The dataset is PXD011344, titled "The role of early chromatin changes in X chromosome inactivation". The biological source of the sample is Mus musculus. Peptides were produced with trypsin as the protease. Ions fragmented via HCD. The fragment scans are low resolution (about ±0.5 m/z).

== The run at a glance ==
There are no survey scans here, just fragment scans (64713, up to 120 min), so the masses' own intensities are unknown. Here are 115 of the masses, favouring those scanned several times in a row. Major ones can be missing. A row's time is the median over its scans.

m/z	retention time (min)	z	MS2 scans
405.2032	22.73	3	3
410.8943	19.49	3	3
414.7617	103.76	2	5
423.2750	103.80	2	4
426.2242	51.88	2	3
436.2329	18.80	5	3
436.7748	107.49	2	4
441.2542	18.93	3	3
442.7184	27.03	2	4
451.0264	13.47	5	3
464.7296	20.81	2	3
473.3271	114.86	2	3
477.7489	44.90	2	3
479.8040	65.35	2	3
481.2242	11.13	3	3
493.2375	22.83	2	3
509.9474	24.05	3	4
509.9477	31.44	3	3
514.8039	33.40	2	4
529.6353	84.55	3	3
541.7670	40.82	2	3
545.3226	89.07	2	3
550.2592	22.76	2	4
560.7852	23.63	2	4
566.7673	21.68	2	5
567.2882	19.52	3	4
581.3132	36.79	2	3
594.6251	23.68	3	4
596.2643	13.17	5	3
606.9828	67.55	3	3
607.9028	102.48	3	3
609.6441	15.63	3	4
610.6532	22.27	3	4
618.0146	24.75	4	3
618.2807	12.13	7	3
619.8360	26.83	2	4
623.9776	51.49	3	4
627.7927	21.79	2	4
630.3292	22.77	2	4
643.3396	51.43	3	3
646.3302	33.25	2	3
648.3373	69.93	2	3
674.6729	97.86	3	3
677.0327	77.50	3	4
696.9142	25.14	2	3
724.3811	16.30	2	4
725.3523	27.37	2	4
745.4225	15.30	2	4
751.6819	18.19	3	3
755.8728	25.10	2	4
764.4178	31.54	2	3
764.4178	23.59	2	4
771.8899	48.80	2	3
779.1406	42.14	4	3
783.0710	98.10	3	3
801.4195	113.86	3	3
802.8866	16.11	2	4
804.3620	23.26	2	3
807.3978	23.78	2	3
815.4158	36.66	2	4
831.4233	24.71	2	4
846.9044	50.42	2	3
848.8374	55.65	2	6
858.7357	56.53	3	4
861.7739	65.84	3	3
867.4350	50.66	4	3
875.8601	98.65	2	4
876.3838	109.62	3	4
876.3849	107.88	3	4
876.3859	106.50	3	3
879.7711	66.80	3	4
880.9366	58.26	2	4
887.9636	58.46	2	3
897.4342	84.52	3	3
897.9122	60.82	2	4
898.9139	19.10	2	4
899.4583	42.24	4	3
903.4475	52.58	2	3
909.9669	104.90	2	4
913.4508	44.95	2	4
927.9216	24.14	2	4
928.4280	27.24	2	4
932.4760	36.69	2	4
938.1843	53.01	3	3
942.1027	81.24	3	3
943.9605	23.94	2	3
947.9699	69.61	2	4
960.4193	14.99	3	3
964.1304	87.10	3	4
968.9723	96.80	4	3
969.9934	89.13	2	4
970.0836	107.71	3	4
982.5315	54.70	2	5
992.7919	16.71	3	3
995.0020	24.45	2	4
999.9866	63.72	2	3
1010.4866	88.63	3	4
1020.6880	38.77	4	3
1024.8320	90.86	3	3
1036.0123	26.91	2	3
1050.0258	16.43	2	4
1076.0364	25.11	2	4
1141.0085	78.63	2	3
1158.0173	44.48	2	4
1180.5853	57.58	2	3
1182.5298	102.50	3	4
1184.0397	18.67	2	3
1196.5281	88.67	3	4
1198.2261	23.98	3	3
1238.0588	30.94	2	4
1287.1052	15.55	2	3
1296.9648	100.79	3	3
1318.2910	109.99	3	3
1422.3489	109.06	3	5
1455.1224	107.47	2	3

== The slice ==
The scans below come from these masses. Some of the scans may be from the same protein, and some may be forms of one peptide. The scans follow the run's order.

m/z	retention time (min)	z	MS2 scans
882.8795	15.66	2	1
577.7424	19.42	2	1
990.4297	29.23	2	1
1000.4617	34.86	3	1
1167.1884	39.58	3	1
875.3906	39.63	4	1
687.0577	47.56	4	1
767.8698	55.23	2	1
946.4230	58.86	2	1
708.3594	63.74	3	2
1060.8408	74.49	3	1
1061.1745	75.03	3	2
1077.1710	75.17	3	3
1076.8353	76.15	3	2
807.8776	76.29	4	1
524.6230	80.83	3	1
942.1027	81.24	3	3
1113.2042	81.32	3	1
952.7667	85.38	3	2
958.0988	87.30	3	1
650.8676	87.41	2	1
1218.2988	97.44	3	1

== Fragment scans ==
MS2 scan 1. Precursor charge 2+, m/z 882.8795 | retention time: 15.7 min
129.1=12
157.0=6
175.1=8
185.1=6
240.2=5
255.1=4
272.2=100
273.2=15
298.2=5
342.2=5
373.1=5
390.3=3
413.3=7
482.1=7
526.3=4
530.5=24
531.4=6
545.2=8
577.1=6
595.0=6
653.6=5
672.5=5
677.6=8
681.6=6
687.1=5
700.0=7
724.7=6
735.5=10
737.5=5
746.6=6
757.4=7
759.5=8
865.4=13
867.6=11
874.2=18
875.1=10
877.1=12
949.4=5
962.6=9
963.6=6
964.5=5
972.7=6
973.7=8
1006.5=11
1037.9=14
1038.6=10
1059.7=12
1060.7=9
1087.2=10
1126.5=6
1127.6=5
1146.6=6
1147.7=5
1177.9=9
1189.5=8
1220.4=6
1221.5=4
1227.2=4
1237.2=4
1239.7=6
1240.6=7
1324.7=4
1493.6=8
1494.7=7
Top hit: KEDGDTICSGPGMSDPR (90%)
Source protein: CLIP-associating protein 2 (Clasp2, Q8BRT1)
Fragment assignments:
  175.1 y1
  240.2 b2-18
  255.1 y2-17
  272.2 y2
  373.1 b3
  413.3 b4-17
  545.2 b5
  874.2 parent-18^2
  949.4 b9
  1006.5 y10 or b10
  1493.6 b15
  1494.7 b15+i

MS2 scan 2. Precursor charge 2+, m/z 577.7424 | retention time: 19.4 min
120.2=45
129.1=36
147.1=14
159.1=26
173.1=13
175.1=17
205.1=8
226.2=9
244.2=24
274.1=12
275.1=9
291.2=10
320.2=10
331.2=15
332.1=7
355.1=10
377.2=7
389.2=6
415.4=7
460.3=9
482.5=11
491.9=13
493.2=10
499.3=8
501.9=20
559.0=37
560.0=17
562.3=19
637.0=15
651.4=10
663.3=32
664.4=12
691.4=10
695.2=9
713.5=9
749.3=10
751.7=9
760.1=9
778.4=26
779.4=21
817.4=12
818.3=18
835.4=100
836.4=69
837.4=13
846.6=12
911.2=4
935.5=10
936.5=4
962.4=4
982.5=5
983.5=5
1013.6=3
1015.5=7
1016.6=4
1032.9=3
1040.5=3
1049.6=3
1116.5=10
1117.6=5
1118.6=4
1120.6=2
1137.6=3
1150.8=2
Top hit: DGFGDTCQSPK (99%)
Source protein: RIKEN cDNA 2900026A02 gene (2900026A02Rik, A0A1B0GR85)
Fragment assignments:
  120.2 imm F
  129.1 y1-18
  147.1 y1
  173.1 b2
  226.2 y2-18
  244.2 y2
  320.2 b3
  331.2 y3
  377.2 b4
  491.9 y9^2
  562.3 y5
  663.3 y6
  664.4 y6+i
  778.4 y7
  817.4 y8-18
  818.3 y8-17
  835.4 y8
  836.4 y8+i
  982.5 y9

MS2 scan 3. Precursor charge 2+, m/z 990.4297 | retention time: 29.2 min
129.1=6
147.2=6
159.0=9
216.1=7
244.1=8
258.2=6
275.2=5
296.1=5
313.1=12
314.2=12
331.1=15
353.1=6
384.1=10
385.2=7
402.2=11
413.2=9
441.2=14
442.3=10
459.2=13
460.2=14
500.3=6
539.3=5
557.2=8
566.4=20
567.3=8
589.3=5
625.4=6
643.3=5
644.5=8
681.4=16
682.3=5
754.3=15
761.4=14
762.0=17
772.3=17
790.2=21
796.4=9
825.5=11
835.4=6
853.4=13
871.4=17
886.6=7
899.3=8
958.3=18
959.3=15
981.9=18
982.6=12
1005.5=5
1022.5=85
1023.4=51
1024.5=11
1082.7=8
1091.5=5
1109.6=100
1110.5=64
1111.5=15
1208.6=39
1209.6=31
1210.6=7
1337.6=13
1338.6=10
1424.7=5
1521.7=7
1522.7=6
Top hit: SAGDAGPSEVSPEDDGSFQK (99%)
Source protein: RIKEN cDNA 2900026A02 gene (2900026A02Rik, A0A1B0GR85)
Fragment assignments:
  129.1 y1-18
  147.2 y1
  159.0 b2
  216.1 b3
  258.2 y2-17
  275.2 y2
  313.1 b4-18
  331.1 b4
  384.1 b5-18
  402.2 b5
  441.2 b6-18
  459.2 b6
  539.3 b7-17
  566.4 y5
  567.3 y5+i
  625.4 b8-18
  643.3 b8
  681.4 y6
  682.3 y6+i
  754.3 b9-18
  761.4 y14^2
  772.3 b9
  790.2 y15^2
  796.4 y7
  825.5 y16^2
  853.4 b10-18
  871.4 b10
  958.3 b11
  1005.5 y9-17
  1022.5 y9
  1023.4 y9+i
  1091.5 y10-18
  1109.6 y10
  1110.5 y10+i
  1208.6 y11
  1209.6 y11+i
  1337.6 y12
  1338.6 y12+i
  1424.7 y13
  1521.7 y14
  1522.7 y14+i

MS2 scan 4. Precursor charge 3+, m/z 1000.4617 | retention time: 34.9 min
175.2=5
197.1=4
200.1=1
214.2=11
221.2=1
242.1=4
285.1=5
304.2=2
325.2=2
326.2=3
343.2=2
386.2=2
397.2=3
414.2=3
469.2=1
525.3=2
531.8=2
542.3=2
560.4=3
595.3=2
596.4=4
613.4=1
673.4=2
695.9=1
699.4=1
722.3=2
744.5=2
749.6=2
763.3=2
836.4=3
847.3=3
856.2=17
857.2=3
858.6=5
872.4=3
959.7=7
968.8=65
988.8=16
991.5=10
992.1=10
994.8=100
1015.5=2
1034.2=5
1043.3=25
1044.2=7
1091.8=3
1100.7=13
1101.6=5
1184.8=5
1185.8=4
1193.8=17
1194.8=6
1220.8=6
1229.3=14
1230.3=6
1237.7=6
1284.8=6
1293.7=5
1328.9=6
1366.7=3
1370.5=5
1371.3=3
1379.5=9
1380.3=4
Top hit: QITAQAWDGTTDYQVEETSR(cit)EREER (30%); or QITAQAWDGTTDYQVEETSRER(cit)EER (25%); or QITAQAWDGTTDYQ(deam)VEETSREREER (25%); or QITAQAWDGTTDYQVEETSREREER as its M+1 isotope (15%)
Source protein: 17S U2 SnRNP complex component HTATSF1 (Htatsf1, Q8BGC0)
Fragment assignments (first sequence):
  175.2 y1
  214.2 a2
  242.1 b2
  304.2 y2
  325.2 b3-18
  326.2 b3-17
  343.2 b3
  397.2 b4-17
  414.2 b4
  525.3 b5-17
  542.3 b5
  596.4 b6-17
  613.4 b6
  856.2 y13^2
  968.8 b17^2
  994.8 parent-18^3
  1043.3 y17^2
  1100.7 y18^2
  1193.8 y19^2
  1229.3 y20^2
  1293.7 y21^2
  1379.5 y23^2

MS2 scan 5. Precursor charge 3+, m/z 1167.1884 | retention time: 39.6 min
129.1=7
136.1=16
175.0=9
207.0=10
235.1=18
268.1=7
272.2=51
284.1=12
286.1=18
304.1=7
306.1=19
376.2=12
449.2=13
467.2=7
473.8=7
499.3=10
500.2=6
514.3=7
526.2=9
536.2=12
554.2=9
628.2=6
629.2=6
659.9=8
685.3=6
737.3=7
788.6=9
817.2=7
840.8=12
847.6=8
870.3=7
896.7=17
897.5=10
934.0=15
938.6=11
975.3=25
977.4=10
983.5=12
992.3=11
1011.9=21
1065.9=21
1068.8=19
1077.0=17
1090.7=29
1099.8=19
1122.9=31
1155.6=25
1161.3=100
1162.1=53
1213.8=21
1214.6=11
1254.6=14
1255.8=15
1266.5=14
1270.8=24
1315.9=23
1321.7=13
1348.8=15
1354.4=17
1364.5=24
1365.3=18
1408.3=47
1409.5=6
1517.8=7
Top hit: DSTYSMSSTLTLTKDEYERHNSYTCEATHK as its M+1 isotope (50%); or DSTYSMSSTLTLTKDEYERHN(deam)SYTCEATHK (40%)
Source protein: IgE L chain kappa (A0A0D5ZY64)
Fragment assignments (first sequence):
  129.1 y1-18
  136.1 imm Y
  175.0 a2
  284.1 y2
  286.1 b3-18
  304.1 b3
  449.2 b4-18
  467.2 b4
  526.2 a5
  536.2 b5-18
  554.2 b5
  685.3 b6
  737.3 b19^3
  788.6 y13^2
  870.3 y14^2
  992.3 y16^2
  1065.9 y27^3
  1099.8 y28^3
  1213.8 y20^2
  1364.5 y23^2

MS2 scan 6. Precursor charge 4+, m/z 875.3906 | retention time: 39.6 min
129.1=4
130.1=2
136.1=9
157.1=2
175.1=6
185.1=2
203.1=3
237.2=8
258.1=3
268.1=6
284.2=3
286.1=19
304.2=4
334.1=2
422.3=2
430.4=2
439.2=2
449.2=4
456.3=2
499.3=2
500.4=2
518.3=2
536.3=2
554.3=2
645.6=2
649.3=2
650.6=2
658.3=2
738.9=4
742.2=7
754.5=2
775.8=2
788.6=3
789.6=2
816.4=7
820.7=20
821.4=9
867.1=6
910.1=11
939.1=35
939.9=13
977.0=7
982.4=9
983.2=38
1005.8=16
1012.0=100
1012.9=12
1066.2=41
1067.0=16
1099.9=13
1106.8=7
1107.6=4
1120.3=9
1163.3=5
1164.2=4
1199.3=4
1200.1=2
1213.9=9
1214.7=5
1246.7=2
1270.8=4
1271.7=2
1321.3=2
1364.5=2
Top hit: DSTYSMSSTLTLTKDEYERHNSYTCEATHK (99%)
Source protein: IgE L chain kappa (A0A0D5ZY64)
Fragment assignments:
  129.1 y1-18
  136.1 imm Y
  175.1 a2
  185.1 b2-18
  203.1 b2
  284.2 y2
  286.1 b3-18
  304.2 b3
  449.2 b4-18
  456.3 y4
  775.8 y19^3
  788.6 y13^2
  816.4 b15^2
  820.7 b21^3
  910.1 y23^3
  939.1 y24^3
  982.4 y25^3
  1005.8 y26-18^3 or y26-17^3
  1066.2 y27^3
  1099.9 y28^3
  1106.8 y18^2
  1163.3 y19^2
  1213.9 y20^2

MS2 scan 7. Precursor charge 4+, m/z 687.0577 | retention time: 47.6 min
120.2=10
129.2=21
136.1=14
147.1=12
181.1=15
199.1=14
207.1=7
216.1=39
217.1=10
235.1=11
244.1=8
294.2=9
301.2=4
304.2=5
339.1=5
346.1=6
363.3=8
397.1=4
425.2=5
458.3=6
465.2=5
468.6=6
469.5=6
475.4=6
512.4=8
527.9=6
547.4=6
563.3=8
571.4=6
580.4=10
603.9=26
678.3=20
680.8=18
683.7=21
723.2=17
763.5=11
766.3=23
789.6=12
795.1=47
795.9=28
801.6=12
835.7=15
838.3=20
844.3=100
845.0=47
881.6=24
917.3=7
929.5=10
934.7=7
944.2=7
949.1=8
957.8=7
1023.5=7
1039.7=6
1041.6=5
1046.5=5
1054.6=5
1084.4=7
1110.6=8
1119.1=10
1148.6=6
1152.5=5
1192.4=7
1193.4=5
Top hit: SQFSESESRSPLEEESHSTWMFK (99%)
Source protein: RIKEN cDNA 2900026A02 gene (2900026A02Rik, A0A1B0GR85)
Fragment assignments:
  120.2 imm F
  129.2 y1-18
  147.1 y1
  199.1 b2-17
  216.1 b2
  294.2 y2
  346.1 b3-17
  363.3 b3
  425.2 y3
  512.4 y8^2
  563.3 b10^2
  723.2 y18^3
  766.3 y19^3
  795.1 y20^3 or b7
  844.3 y21^3
  1023.5 y8
  1148.6 y19^2
  1152.5 y9

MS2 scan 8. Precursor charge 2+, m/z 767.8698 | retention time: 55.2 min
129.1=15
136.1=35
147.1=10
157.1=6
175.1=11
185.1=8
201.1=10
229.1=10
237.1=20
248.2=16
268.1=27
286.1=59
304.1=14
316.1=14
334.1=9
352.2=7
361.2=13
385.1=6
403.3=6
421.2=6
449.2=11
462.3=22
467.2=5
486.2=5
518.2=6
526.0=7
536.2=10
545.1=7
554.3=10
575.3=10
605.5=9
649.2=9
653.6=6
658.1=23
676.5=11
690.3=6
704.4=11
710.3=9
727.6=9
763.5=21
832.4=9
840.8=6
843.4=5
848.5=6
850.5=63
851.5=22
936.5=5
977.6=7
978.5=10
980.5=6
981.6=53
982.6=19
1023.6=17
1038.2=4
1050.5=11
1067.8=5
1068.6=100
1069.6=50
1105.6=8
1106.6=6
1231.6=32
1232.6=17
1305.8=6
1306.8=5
Top hit: DSTYSMSSTLTLTK (99%)
Source protein: IgE L chain kappa (A0A0D5ZY64)
Fragment assignments:
  129.1 y1-18
  136.1 imm Y
  147.1 y1
  175.1 a2
  185.1 b2-18
  248.2 y2
  286.1 b3-18
  304.1 b3
  361.2 y3
  449.2 b4-18
  462.3 y4
  467.2 b4
  536.2 b5-18
  554.3 b5
  575.3 y5
  658.1 y12-18^2
  676.5 y6
  710.3 y13^2
  763.5 y7
  850.5 y8
  851.5 y8+i
  981.6 y9
  982.6 y9+i
  1050.5 y10-18
  1068.6 y10
  1069.6 y10+i
  1231.6 y11
  1232.6 y11+i

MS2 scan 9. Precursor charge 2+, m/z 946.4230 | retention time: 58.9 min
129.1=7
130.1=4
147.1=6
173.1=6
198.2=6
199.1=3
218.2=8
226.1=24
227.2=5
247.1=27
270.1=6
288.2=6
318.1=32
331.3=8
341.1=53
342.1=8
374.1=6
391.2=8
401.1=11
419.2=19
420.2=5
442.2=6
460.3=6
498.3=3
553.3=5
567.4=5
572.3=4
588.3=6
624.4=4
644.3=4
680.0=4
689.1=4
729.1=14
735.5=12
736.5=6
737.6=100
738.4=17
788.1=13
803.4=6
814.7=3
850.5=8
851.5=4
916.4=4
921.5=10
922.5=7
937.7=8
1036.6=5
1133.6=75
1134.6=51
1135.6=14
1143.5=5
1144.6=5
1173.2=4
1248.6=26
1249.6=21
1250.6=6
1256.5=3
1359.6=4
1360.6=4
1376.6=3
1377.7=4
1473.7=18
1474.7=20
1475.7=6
Top hit: MDATPQDPDADFQELAK (99%)
Source protein: RIKEN cDNA 2900026A02 gene (2900026A02Rik, A0A1B0GR85)
Fragment assignments:
  129.1 y1-18
  147.1 y1
  218.2 y2
  247.1 b2
  318.1 b3
  331.3 y3
  391.2 a4
  401.1 b4-18
  419.2 b4
  420.2 b4+i
  460.3 y4
  498.3 b5-18
  567.4 y10^2
  588.3 y5
  644.3 b6
  735.5 y6
  736.5 y6+i
  737.6 y13^2
  788.1 y14^2
  850.5 y7
  851.5 y7+i
  921.5 y8
  922.5 y8+i
  937.7 parent-18^2
  1036.6 y9
  1133.6 y10
  1134.6 y10+i
  1248.6 y11
  1249.6 y11+i
  1359.6 y12-17
  1360.6 y12-17+i
  1376.6 y12
  1377.7 y12+i
  1473.7 y13
  1474.7 y13+i

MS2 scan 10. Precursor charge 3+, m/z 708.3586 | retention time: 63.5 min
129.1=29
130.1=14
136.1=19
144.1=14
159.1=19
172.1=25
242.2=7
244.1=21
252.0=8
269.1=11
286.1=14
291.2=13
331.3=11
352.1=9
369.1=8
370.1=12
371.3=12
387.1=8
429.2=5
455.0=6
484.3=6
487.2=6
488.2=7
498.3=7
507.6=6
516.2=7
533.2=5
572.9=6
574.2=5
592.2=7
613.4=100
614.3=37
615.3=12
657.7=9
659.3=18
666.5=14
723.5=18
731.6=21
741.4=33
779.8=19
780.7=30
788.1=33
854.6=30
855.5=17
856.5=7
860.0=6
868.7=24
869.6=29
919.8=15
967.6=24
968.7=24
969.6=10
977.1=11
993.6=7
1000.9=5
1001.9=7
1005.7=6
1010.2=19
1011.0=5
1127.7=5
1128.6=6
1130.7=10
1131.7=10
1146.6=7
Top hit: NGNTYLEWYLQKPGQSPK (99%)
Source protein: IgE L chain kappa (A0A0D5ZY64)
Fragment assignments:
  129.1 y1-18
  136.1 imm Y
  144.1 a2
  159.1 imm W
  172.1 b2
  244.1 y2
  269.1 b3-17
  286.1 b3
  331.3 y3
  369.1 b4-18
  370.1 b4-17
  371.3 y7^2
  387.1 b4
  498.3 y5-18
  516.2 y5
  533.2 b5-17
  613.4 y6
  614.3 y6+i
  666.5 y11^2
  741.4 y7
  860.0 y14-18^2
  919.8 y15^2
  967.6 y16-18^2
  1127.7 y10-18
  1128.6 y10-17

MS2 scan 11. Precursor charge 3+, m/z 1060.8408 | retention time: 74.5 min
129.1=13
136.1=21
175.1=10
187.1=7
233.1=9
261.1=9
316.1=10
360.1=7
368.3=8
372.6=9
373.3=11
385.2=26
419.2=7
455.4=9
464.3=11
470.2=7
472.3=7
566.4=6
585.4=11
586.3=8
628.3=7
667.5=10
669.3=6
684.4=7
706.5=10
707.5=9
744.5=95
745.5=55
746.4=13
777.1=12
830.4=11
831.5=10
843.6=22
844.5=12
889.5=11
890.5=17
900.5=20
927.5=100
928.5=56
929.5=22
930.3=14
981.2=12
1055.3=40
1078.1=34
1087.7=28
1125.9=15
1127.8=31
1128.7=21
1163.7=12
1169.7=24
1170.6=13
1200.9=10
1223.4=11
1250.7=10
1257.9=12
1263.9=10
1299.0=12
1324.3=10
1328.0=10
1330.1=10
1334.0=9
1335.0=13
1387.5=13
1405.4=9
Top hit: ISRVEAEDLGVYYCFQGSHVPYTFGGGTK (90%)
Source protein: a variant or close relative of IgE L chain kappa (A0A0D5ZY64)
Fragment assignments:
  129.1 y1-18
  136.1 imm Y
  419.2 y5
  464.3 y9^2
  566.4 y6
  585.4 b5
  628.3 a6
  667.5 y7
  830.4 y8
  843.6 y16^2
  900.5 b8
  927.5 y9
  928.5 y9+i
  1055.3 parent-18^3
  1078.1 b19^2
  1127.8 b20^2
  1163.7 y11
  1169.7 b11
  1170.6 b11+i
  1250.7 y12
  1257.9 b22^2
  1299.0 y24^2

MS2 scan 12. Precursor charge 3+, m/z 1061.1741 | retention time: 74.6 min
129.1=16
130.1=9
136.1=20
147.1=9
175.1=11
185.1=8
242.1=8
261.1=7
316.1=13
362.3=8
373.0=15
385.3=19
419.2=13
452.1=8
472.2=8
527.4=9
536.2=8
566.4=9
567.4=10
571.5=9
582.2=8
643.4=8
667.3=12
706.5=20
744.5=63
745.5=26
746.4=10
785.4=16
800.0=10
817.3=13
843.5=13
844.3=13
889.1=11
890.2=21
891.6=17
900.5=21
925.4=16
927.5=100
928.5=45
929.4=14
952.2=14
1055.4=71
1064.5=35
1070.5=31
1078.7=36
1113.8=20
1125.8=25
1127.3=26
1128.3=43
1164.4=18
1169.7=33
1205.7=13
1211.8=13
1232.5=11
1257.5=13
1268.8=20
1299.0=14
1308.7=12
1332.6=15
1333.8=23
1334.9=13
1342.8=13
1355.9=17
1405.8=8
Top hit: ISRVEAEDLGVYYCFQGSHVPYTFGGGTK as its M+1 isotope (50%); or ISRVEAEDLGVYYCFQ(deam)GSHVPYTFGGGTK (30%)
Source protein: a variant or close relative of IgE L chain kappa (A0A0D5ZY64), if the peptide is right
Fragment assignments (first sequence):
  129.1 y1-18
  136.1 imm Y
  147.1 y1
  362.3 y4
  419.2 y5
  536.2 b10^2
  566.4 y6
  567.4 b5-18
  582.2 y11^2
  667.3 y7
  785.4 b7
  800.0 b14^2
  843.5 y16^2
  900.5 b8
  927.5 y9
  928.5 y9+i
  1070.5 b10
  1169.7 b11
  1257.5 b22^2
  1299.0 y24^2 or b23-18^2
  1332.6 b12

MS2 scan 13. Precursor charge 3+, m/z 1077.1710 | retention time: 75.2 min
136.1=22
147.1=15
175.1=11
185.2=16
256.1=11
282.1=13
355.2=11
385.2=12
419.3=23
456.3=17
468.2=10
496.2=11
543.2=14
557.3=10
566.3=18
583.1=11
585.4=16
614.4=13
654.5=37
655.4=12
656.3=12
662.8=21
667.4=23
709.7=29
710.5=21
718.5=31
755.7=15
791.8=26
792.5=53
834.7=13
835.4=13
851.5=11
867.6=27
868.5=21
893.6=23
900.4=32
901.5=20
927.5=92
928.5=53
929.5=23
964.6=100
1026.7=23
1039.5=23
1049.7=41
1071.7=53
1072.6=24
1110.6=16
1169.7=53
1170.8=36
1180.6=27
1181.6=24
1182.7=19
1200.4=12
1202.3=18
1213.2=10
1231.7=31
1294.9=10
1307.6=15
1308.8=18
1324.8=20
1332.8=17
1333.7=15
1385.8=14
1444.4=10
Top hit: ISRVEAEDLGVYYCFQ(deam)GSHFPYTFGGGTK (25%); or ISRVEAEDLGVYYCFQGSHFPYTFGGGTK as its M+1 isotope (15%)
Source protein: a variant or close relative of IgE L chain kappa (A0A0D5ZY64), if the peptide is right
Fragment assignments (first sequence):
  136.1 imm Y
  147.1 y1
  419.3 y5
  456.3 b4
  566.3 y6
  585.4 b5
  656.3 b6
  667.4 y7
  900.4 b8
  901.5 b8+i
  927.5 y9
  928.5 y9+i
  1039.5 y28^3
  1169.7 b11
  1170.8 b11+i
  1332.8 b23^2 or b12

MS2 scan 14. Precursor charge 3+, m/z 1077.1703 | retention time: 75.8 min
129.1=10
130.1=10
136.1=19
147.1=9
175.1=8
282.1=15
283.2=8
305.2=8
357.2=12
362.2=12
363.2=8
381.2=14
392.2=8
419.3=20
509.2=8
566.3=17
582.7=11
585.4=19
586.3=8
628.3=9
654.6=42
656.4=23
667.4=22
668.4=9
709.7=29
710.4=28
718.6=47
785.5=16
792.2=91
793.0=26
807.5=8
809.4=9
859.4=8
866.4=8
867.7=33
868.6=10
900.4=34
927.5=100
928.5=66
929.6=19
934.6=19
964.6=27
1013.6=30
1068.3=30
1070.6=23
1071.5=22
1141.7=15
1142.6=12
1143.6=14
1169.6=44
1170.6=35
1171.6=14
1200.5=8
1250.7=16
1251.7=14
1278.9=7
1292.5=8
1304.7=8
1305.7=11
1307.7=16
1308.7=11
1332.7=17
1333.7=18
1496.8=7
Top hit: unidentified

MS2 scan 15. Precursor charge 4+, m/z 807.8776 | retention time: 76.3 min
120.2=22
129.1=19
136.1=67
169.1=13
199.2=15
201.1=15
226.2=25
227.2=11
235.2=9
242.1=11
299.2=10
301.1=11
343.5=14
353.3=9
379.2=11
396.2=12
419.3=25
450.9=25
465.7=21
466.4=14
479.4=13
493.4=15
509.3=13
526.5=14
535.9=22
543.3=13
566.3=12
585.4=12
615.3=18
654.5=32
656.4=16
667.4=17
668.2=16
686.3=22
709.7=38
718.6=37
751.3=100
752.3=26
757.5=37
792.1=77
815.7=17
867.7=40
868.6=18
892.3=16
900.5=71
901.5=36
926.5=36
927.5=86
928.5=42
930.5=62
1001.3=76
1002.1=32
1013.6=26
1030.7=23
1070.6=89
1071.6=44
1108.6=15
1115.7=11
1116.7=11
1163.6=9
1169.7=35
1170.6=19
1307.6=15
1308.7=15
Compared with scan 11, this peptide measures about 47.98 Da heavier. Recurring here: that scan's b5, b8, b11, y5, y6, y7, y9 and y11. Moved by the same mass, divided by the ion's charge: scan 11's y16^2 to 867.7.
Top hit: ISRVEAEDLGVYYC(triox)FQGSHVPYTFGGGTK (85%)
Source protein: a variant or close relative of IgE L chain kappa (A0A0D5ZY64)
Fragment assignments:
  120.2 imm F
  129.1 y1-18
  136.1 imm Y
  201.1 b2
  419.3 y5
  450.9 b8^2
  479.4 y14^3
  535.9 b10^2
  566.3 y6
  585.4 b5
  654.5 y13^2
  656.4 b6
  667.4 y7
  718.6 y14^2
  757.5 a7
  792.1 y15^2
  815.7 y22^3 or b14-17^2
  867.7 y16^2
  900.5 b8
  901.5 b8+i
  927.5 y9
  928.5 y9+i
  1013.6 b9
  1030.7 y18^2
  1070.6 b10
  1071.6 b10+i
  1108.6 y20^2
  1163.6 y11
  1169.7 b11
  1170.6 b11+i
  1307.6 y13

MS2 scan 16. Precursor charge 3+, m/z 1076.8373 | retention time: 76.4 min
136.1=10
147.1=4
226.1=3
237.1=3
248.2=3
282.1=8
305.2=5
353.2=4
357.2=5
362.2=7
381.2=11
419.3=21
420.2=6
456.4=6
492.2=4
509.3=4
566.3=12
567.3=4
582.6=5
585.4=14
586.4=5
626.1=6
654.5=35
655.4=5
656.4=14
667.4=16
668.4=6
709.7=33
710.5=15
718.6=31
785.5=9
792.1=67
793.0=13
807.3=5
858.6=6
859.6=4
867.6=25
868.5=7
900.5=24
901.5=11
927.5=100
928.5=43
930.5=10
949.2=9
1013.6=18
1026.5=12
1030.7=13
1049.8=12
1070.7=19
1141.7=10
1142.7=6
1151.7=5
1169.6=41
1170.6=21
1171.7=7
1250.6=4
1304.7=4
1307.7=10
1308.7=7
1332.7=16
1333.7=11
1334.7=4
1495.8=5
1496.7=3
Top hit: ISRVEAEDLGVYYCFQGSHFPYTFGGGTK (99%)
Source protein: a variant or close relative of IgE L chain kappa (A0A0D5ZY64)
Fragment assignments:
  136.1 imm Y
  147.1 y1
  248.2 y2
  305.2 y3
  357.2 b3
  362.2 y4
  419.3 y5
  420.2 y5+i
  456.4 b4
  566.3 y6
  585.4 b5
  586.4 b5+i
  656.4 b6
  667.4 y7
  668.4 y7+i
  785.5 b7
  867.6 y16^2
  900.5 b8
  901.5 b8+i
  927.5 y9
  928.5 y9+i
  949.2 y17^2
  1013.6 b9
  1030.7 y18^2
  1070.7 b10
  1141.7 a11
  1169.6 b11
  1170.6 b11+i
  1332.7 b12
  1333.7 b12+i
  1495.8 b13
  1496.7 b13+i

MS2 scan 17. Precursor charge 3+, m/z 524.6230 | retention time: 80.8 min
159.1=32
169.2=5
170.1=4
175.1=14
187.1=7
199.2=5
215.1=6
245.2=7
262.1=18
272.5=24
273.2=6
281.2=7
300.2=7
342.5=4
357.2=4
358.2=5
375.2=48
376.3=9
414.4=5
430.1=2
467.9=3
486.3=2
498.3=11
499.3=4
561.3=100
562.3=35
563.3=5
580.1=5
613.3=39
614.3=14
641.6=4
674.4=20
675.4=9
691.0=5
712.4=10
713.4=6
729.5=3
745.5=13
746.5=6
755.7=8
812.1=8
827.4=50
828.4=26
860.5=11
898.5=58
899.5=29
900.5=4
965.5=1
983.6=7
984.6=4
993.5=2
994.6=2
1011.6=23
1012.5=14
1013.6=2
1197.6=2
Top hit: DRIIDVDALWLSR (99%)
Source protein: RIKEN cDNA 2900026A02 gene (2900026A02Rik, A0A1B0GR85)
Fragment assignments:
  159.1 imm W
  175.1 y1
  245.2 y2-17
  262.1 y2
  281.2 y4^2
  358.2 y3-17
  375.2 y3
  376.3 y3+i
  414.4 b7^2
  498.3 b4
  499.3 b4+i
  561.3 y4
  562.3 y4+i
  613.3 b5
  614.3 b5+i
  674.4 y5
  675.4 y5+i
  712.4 b6
  713.4 b6+i
  745.5 y6
  746.5 y6+i
  827.4 b7
  828.4 b7+i
  860.5 y7
  898.5 b8
  899.5 b8+i
  993.5 b9-18
  1011.6 b9
  1012.5 b9+i
  1197.6 b10

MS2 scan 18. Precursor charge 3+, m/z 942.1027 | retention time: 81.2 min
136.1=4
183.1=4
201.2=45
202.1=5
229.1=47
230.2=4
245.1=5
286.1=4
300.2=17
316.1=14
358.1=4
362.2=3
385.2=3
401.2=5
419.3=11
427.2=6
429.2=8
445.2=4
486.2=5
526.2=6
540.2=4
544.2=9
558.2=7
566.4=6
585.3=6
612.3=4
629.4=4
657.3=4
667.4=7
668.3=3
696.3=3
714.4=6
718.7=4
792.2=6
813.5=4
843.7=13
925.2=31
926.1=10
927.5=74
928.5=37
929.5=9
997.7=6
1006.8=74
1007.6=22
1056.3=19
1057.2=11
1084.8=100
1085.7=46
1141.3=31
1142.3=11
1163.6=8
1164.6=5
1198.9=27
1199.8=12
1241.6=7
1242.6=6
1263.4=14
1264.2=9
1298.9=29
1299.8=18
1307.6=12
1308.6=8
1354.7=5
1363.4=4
Relative to scan 11, the neutral mass is about 356.21 Da lighter. Recurring here: scan 11's y5, y6, y7, y9, y11, y16^2 and y24^2. Shifted by that mass: that scan's b5 to 229.1 (b2 here), b8 to 544.2 (b5 here), b11 to 813.5 (b8 here).
Top hit: VEAEDLGVYYCFQGSHVPYTFGGGTK (99%)
Source protein: a variant or close relative of IgE L chain kappa (A0A0D5ZY64)
Fragment assignments:
  136.1 imm Y
  201.2 a2
  229.1 b2
  300.2 b3
  362.2 y4
  419.3 y5
  429.2 b4
  526.2 b5-18
  544.2 b5
  566.4 y6
  629.4 a6
  657.3 b6
  667.4 y7
  668.3 y7+i
  696.3 b7-18
  714.4 b7
  792.2 y15^2
  813.5 b8
  843.7 y16^2
  925.2 y17^2
  927.5 y9
  928.5 y9+i
  1006.8 y18^2
  1056.3 y19^2
  1084.8 y20^2
  1141.3 y21^2
  1163.6 y11
  1164.6 y11+i
  1198.9 y22^2
  1242.6 b11
  1263.4 y23^2
  1298.9 y24^2
  1307.6 y13
  1308.6 y13+i

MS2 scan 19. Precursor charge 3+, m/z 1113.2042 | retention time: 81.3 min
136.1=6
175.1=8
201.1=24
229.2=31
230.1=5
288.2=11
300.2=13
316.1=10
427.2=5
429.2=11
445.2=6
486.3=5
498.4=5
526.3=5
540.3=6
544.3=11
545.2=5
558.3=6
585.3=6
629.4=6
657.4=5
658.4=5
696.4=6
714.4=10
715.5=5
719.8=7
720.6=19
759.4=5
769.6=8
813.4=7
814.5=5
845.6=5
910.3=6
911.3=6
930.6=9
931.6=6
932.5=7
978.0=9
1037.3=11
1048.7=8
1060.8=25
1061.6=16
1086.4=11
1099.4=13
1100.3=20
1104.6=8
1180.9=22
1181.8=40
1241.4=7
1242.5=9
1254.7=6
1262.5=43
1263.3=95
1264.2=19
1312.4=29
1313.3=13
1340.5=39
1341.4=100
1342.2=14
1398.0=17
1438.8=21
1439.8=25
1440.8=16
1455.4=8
Top hit: VEAEDLGVYYCFQGSH(ox)IPYTFGGGTKLEIK (20%); or VEAEDLGVYYCFQGSHIP(ox)YTFGGGTKLEIK (15%)
Source protein: a variant or close relative of IgE L chain kappa (A0A0D5ZY64), if the peptide is right
Fragment assignments (first sequence):
  136.1 imm Y
  201.1 a2
  229.2 b2
  300.2 b3
  316.1 y5^2
  429.2 b4
  526.3 b5-18
  544.3 b5
  545.2 b5+i
  629.4 a6
  657.4 b6
  696.4 b7-18
  714.4 b7
  715.5 b7+i
  813.4 b8
  845.6 y8
  932.5 y25^3
  1037.3 y28^3
  1048.7 y19^2
  1100.3 y20^2
  1181.8 y21^2
  1242.5 b11
  1263.3 y22^2
  1341.4 y24^2
  1398.0 y25^2
  1455.4 y26^2

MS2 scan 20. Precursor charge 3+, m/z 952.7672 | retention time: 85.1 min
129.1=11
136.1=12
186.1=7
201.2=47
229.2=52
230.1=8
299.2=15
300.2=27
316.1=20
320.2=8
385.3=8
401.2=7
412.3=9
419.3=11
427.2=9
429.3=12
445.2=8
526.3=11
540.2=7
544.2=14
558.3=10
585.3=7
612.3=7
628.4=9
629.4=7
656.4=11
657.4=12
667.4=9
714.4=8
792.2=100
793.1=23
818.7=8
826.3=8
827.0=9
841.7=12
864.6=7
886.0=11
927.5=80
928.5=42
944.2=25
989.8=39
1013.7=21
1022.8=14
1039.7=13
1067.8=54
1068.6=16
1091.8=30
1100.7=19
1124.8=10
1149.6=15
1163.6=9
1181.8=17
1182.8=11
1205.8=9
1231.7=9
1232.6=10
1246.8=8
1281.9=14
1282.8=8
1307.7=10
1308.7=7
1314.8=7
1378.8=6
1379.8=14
Compared with scan 18, the neutral mass is about 31.99 Da heavier. The peaks in common include that scan's b6, b7, y5, y7, y9, y11, y13 and y15^2. Moved by the same mass, divided by the ion's charge: that scan's y18^2 to 1022.8, y20^2 to 1100.7, y24^2 to 1314.8.
Top hit: VEAEDLGVYYC(diox)FQGSHVPYTFGGGTK (85%)
Source protein: a variant or close relative of IgE L chain kappa (A0A0D5ZY64)
Fragment assignments:
  129.1 y1-18
  136.1 imm Y
  201.2 a2
  229.2 b2
  300.2 b3
  419.3 y5
  429.3 b4
  526.3 b5-18
  544.2 b5
  657.4 b6
  667.4 y7
  714.4 b7
  792.2 y15^2
  927.5 y9
  928.5 y9+i
  1022.8 y18^2
  1091.8 y20-18^2
  1100.7 y20^2
  1163.6 y11
  1205.8 y22-18^2
  1232.6 y12-18
  1307.7 y13
  1308.7 y13+i
  1314.8 y24^2

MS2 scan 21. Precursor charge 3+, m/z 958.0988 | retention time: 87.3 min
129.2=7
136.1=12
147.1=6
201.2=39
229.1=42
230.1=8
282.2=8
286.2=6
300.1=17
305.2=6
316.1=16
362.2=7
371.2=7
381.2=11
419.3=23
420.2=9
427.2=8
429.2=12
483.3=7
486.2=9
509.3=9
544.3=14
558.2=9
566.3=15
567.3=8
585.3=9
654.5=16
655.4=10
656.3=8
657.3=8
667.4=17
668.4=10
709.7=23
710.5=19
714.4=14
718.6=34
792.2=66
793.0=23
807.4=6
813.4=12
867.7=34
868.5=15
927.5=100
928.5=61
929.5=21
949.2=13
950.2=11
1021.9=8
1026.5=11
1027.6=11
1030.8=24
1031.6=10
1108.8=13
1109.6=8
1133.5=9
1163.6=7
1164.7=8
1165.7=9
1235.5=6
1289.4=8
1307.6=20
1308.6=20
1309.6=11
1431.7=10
Against scan 16, this peptide measures about 356.22 Da lighter. The peaks in common include that scan's y4, y5, y6, y7, y9, y16^2, y17^2 and y18^2. Shifted by that mass: that scan's b5 to 229.1 (b2 here), b6 to 300.1 (b3 here), b7 to 429.2 (b4 here), b8 to 544.3 (b5 here), b10 to 714.4 (b7 here).
Top hit: VEAEDLGVYYCFQGSHFPYTFGGGTK (99%)
Source protein: a variant or close relative of IgE L chain kappa (A0A0D5ZY64)
Fragment assignments:
  129.2 y1-18
  136.1 imm Y
  147.1 y1
  201.2 a2
  229.1 b2
  282.2 b3-18
  300.1 b3
  305.2 y3
  362.2 y4
  419.3 y5
  420.2 y5+i
  429.2 b4
  544.3 b5
  566.3 y6
  667.4 y7
  714.4 b7
  813.4 b8
  867.7 y16^2
  927.5 y9
  928.5 y9+i
  949.2 y17^2
  1030.8 y18^2
  1108.8 y20^2

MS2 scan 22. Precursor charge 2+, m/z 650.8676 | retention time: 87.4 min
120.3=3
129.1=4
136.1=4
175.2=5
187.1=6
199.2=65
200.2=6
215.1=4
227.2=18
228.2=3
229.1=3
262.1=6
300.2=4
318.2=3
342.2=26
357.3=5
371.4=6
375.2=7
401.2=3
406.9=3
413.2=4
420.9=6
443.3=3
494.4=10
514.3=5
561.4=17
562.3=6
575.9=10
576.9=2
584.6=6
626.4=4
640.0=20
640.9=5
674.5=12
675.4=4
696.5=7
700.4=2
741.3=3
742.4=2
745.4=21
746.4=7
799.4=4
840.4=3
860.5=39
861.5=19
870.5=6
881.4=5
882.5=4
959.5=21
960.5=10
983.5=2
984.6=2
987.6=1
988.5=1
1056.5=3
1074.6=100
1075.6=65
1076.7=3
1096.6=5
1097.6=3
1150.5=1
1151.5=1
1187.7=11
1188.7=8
Against scan 17, the neutral mass is about 271.13 Da lighter. Shared peaks include scan 17's y1, y2, y3, y4, y5, y6 and y7. Shifted by that mass: scan 17's b4 to 227.2 (b2 here), b5 to 342.2 (b3 here).
Top hit: IIDVDALWLSR (99%)
Source protein: RIKEN cDNA 2900026A02 gene (2900026A02Rik, A0A1B0GR85)
Fragment assignments:
  175.2 y1
  199.2 a2
  227.2 b2
  262.1 y2
  342.2 b3
  357.3 y3-18
  375.2 y3
  413.2 a4
  561.4 y4
  562.3 y4+i
  674.5 y5
  675.4 y5+i
  745.4 y6
  746.4 y6+i
  860.5 y7
  861.5 y7+i
  959.5 y8
  960.5 y8+i
  1056.5 y9-18
  1074.6 y9
  1075.6 y9+i
  1187.7 y10
  1188.7 y10+i

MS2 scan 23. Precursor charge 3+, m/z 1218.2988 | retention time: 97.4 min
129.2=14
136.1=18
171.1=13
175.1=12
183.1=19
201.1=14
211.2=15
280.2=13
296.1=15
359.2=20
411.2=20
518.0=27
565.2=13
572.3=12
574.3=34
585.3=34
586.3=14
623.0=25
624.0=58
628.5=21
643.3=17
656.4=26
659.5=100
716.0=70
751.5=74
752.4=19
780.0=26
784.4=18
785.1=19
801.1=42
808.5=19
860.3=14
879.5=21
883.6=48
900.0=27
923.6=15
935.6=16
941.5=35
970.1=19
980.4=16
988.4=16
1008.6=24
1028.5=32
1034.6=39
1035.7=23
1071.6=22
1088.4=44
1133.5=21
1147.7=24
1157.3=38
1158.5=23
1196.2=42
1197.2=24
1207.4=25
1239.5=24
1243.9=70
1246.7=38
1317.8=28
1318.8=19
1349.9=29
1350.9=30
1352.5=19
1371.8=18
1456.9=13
Top hit: RLSLFGEDSAAVALAVASEPTPVTLESPSTAPEPSR (99%)
Source protein: RIKEN cDNA 2900026A02 gene (2900026A02Rik, A0A1B0GR85)
Fragment assignments:
  129.2 a1
  175.1 y1
  359.2 y3
  574.3 b11^2
  585.3 y5
  586.3 y5+i
  624.0 b12^2
  656.4 y6 or b6-18
  659.5 b13^2
  716.0 b14^2
  751.5 b15^2
  784.4 y15^2
  801.1 b16^2
  883.6 y17^2
  935.6 b19-18^2
  941.5 y9
  1028.5 y10
  1034.6 b21-18^2
  1147.7 b11
  1246.7 b12
  1317.8 b13
  1318.8 b13+i
  1371.8 y13

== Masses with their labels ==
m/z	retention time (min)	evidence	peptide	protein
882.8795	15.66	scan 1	KEDGDTICSGPGMSDPR	Clasp2
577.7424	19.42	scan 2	DGFGDTCQSPK	RIKEN cDNA 2900026A02 gene (A0A1B0GR85)
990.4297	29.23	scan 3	SAGDAGPSEVSPEDDGSFQK	RIKEN cDNA 2900026A02 gene (A0A1B0GR85)
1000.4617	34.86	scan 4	QITAQAWDGTTDYQVEETSR(cit)EREER (modification uncertain)	Htatsf1
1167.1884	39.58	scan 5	DSTYSMSSTLTLTKDEYERHNSYTCEATHK as its M+1 isotope (uncertain)	IgE L chain kappa (A0A0D5ZY64)
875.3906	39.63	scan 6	DSTYSMSSTLTLTKDEYERHNSYTCEATHK	IgE L chain kappa (A0A0D5ZY64)
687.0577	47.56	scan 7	SQFSESESRSPLEEESHSTWMFK	RIKEN cDNA 2900026A02 gene (A0A1B0GR85)
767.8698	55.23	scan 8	DSTYSMSSTLTLTK	IgE L chain kappa (A0A0D5ZY64)
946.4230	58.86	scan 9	MDATPQDPDADFQELAK	RIKEN cDNA 2900026A02 gene (A0A1B0GR85)
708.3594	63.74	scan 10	NGNTYLEWYLQKPGQSPK	IgE L chain kappa (A0A0D5ZY64)
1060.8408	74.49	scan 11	ISRVEAEDLGVYYCFQGSHVPYTFGGGTK	a variant or close relative of IgE L chain kappa (A0A0D5ZY64)
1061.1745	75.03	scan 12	ISRVEAEDLGVYYCFQGSHVPYTFGGGTK as its M+1 isotope (uncertain)	a variant or close relative of IgE L chain kappa (A0A0D5ZY64), if the peptide is right
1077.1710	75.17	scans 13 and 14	ISRVEAEDLGVYYCFQ(deam)GSHFPYTFGGGTK (only a guess)	a variant or close relative of IgE L chain kappa (A0A0D5ZY64), if the peptide is right
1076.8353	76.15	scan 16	ISRVEAEDLGVYYCFQGSHFPYTFGGGTK	a variant or close relative of IgE L chain kappa (A0A0D5ZY64)
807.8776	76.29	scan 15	ISRVEAEDLGVYYC(triox)FQGSHVPYTFGGGTK	a variant or close relative of IgE L chain kappa (A0A0D5ZY64)
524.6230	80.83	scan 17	DRIIDVDALWLSR	RIKEN cDNA 2900026A02 gene (A0A1B0GR85)
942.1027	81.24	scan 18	VEAEDLGVYYCFQGSHVPYTFGGGTK	a variant or close relative of IgE L chain kappa (A0A0D5ZY64)
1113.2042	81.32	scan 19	VEAEDLGVYYCFQGSH(ox)IPYTFGGGTKLEIK (only a guess)	a variant or close relative of IgE L chain kappa (A0A0D5ZY64), if the peptide is right
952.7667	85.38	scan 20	VEAEDLGVYYC(diox)FQGSHVPYTFGGGTK	a variant or close relative of IgE L chain kappa (A0A0D5ZY64)
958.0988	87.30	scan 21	VEAEDLGVYYCFQGSHFPYTFGGGTK	a variant or close relative of IgE L chain kappa (A0A0D5ZY64)
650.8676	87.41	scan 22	IIDVDALWLSR	RIKEN cDNA 2900026A02 gene (A0A1B0GR85)
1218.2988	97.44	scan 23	RLSLFGEDSAAVALAVASEPTPVTLESPSTAPEPSR	RIKEN cDNA 2900026A02 gene (A0A1B0GR85)

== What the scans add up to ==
- Scans 2, 3, 7, 9, 17, 22 and 23: 7 peptides of RIKEN cDNA 2900026A02 gene (2900026A02Rik, A0A1B0GR85). These scans cover residues 334-350, 439-474, 590-609, 815-825, 1096-1108 and 1629-1651 of its 1767 residues.
- Scans 5, 6, 8, 10, 11, 15, 16, 18, 20 and 21: 7 peptides of IgE L chain kappa (A0A0D5ZY64) or of its close relatives. Scans 12, 13 and 19 may belong here too.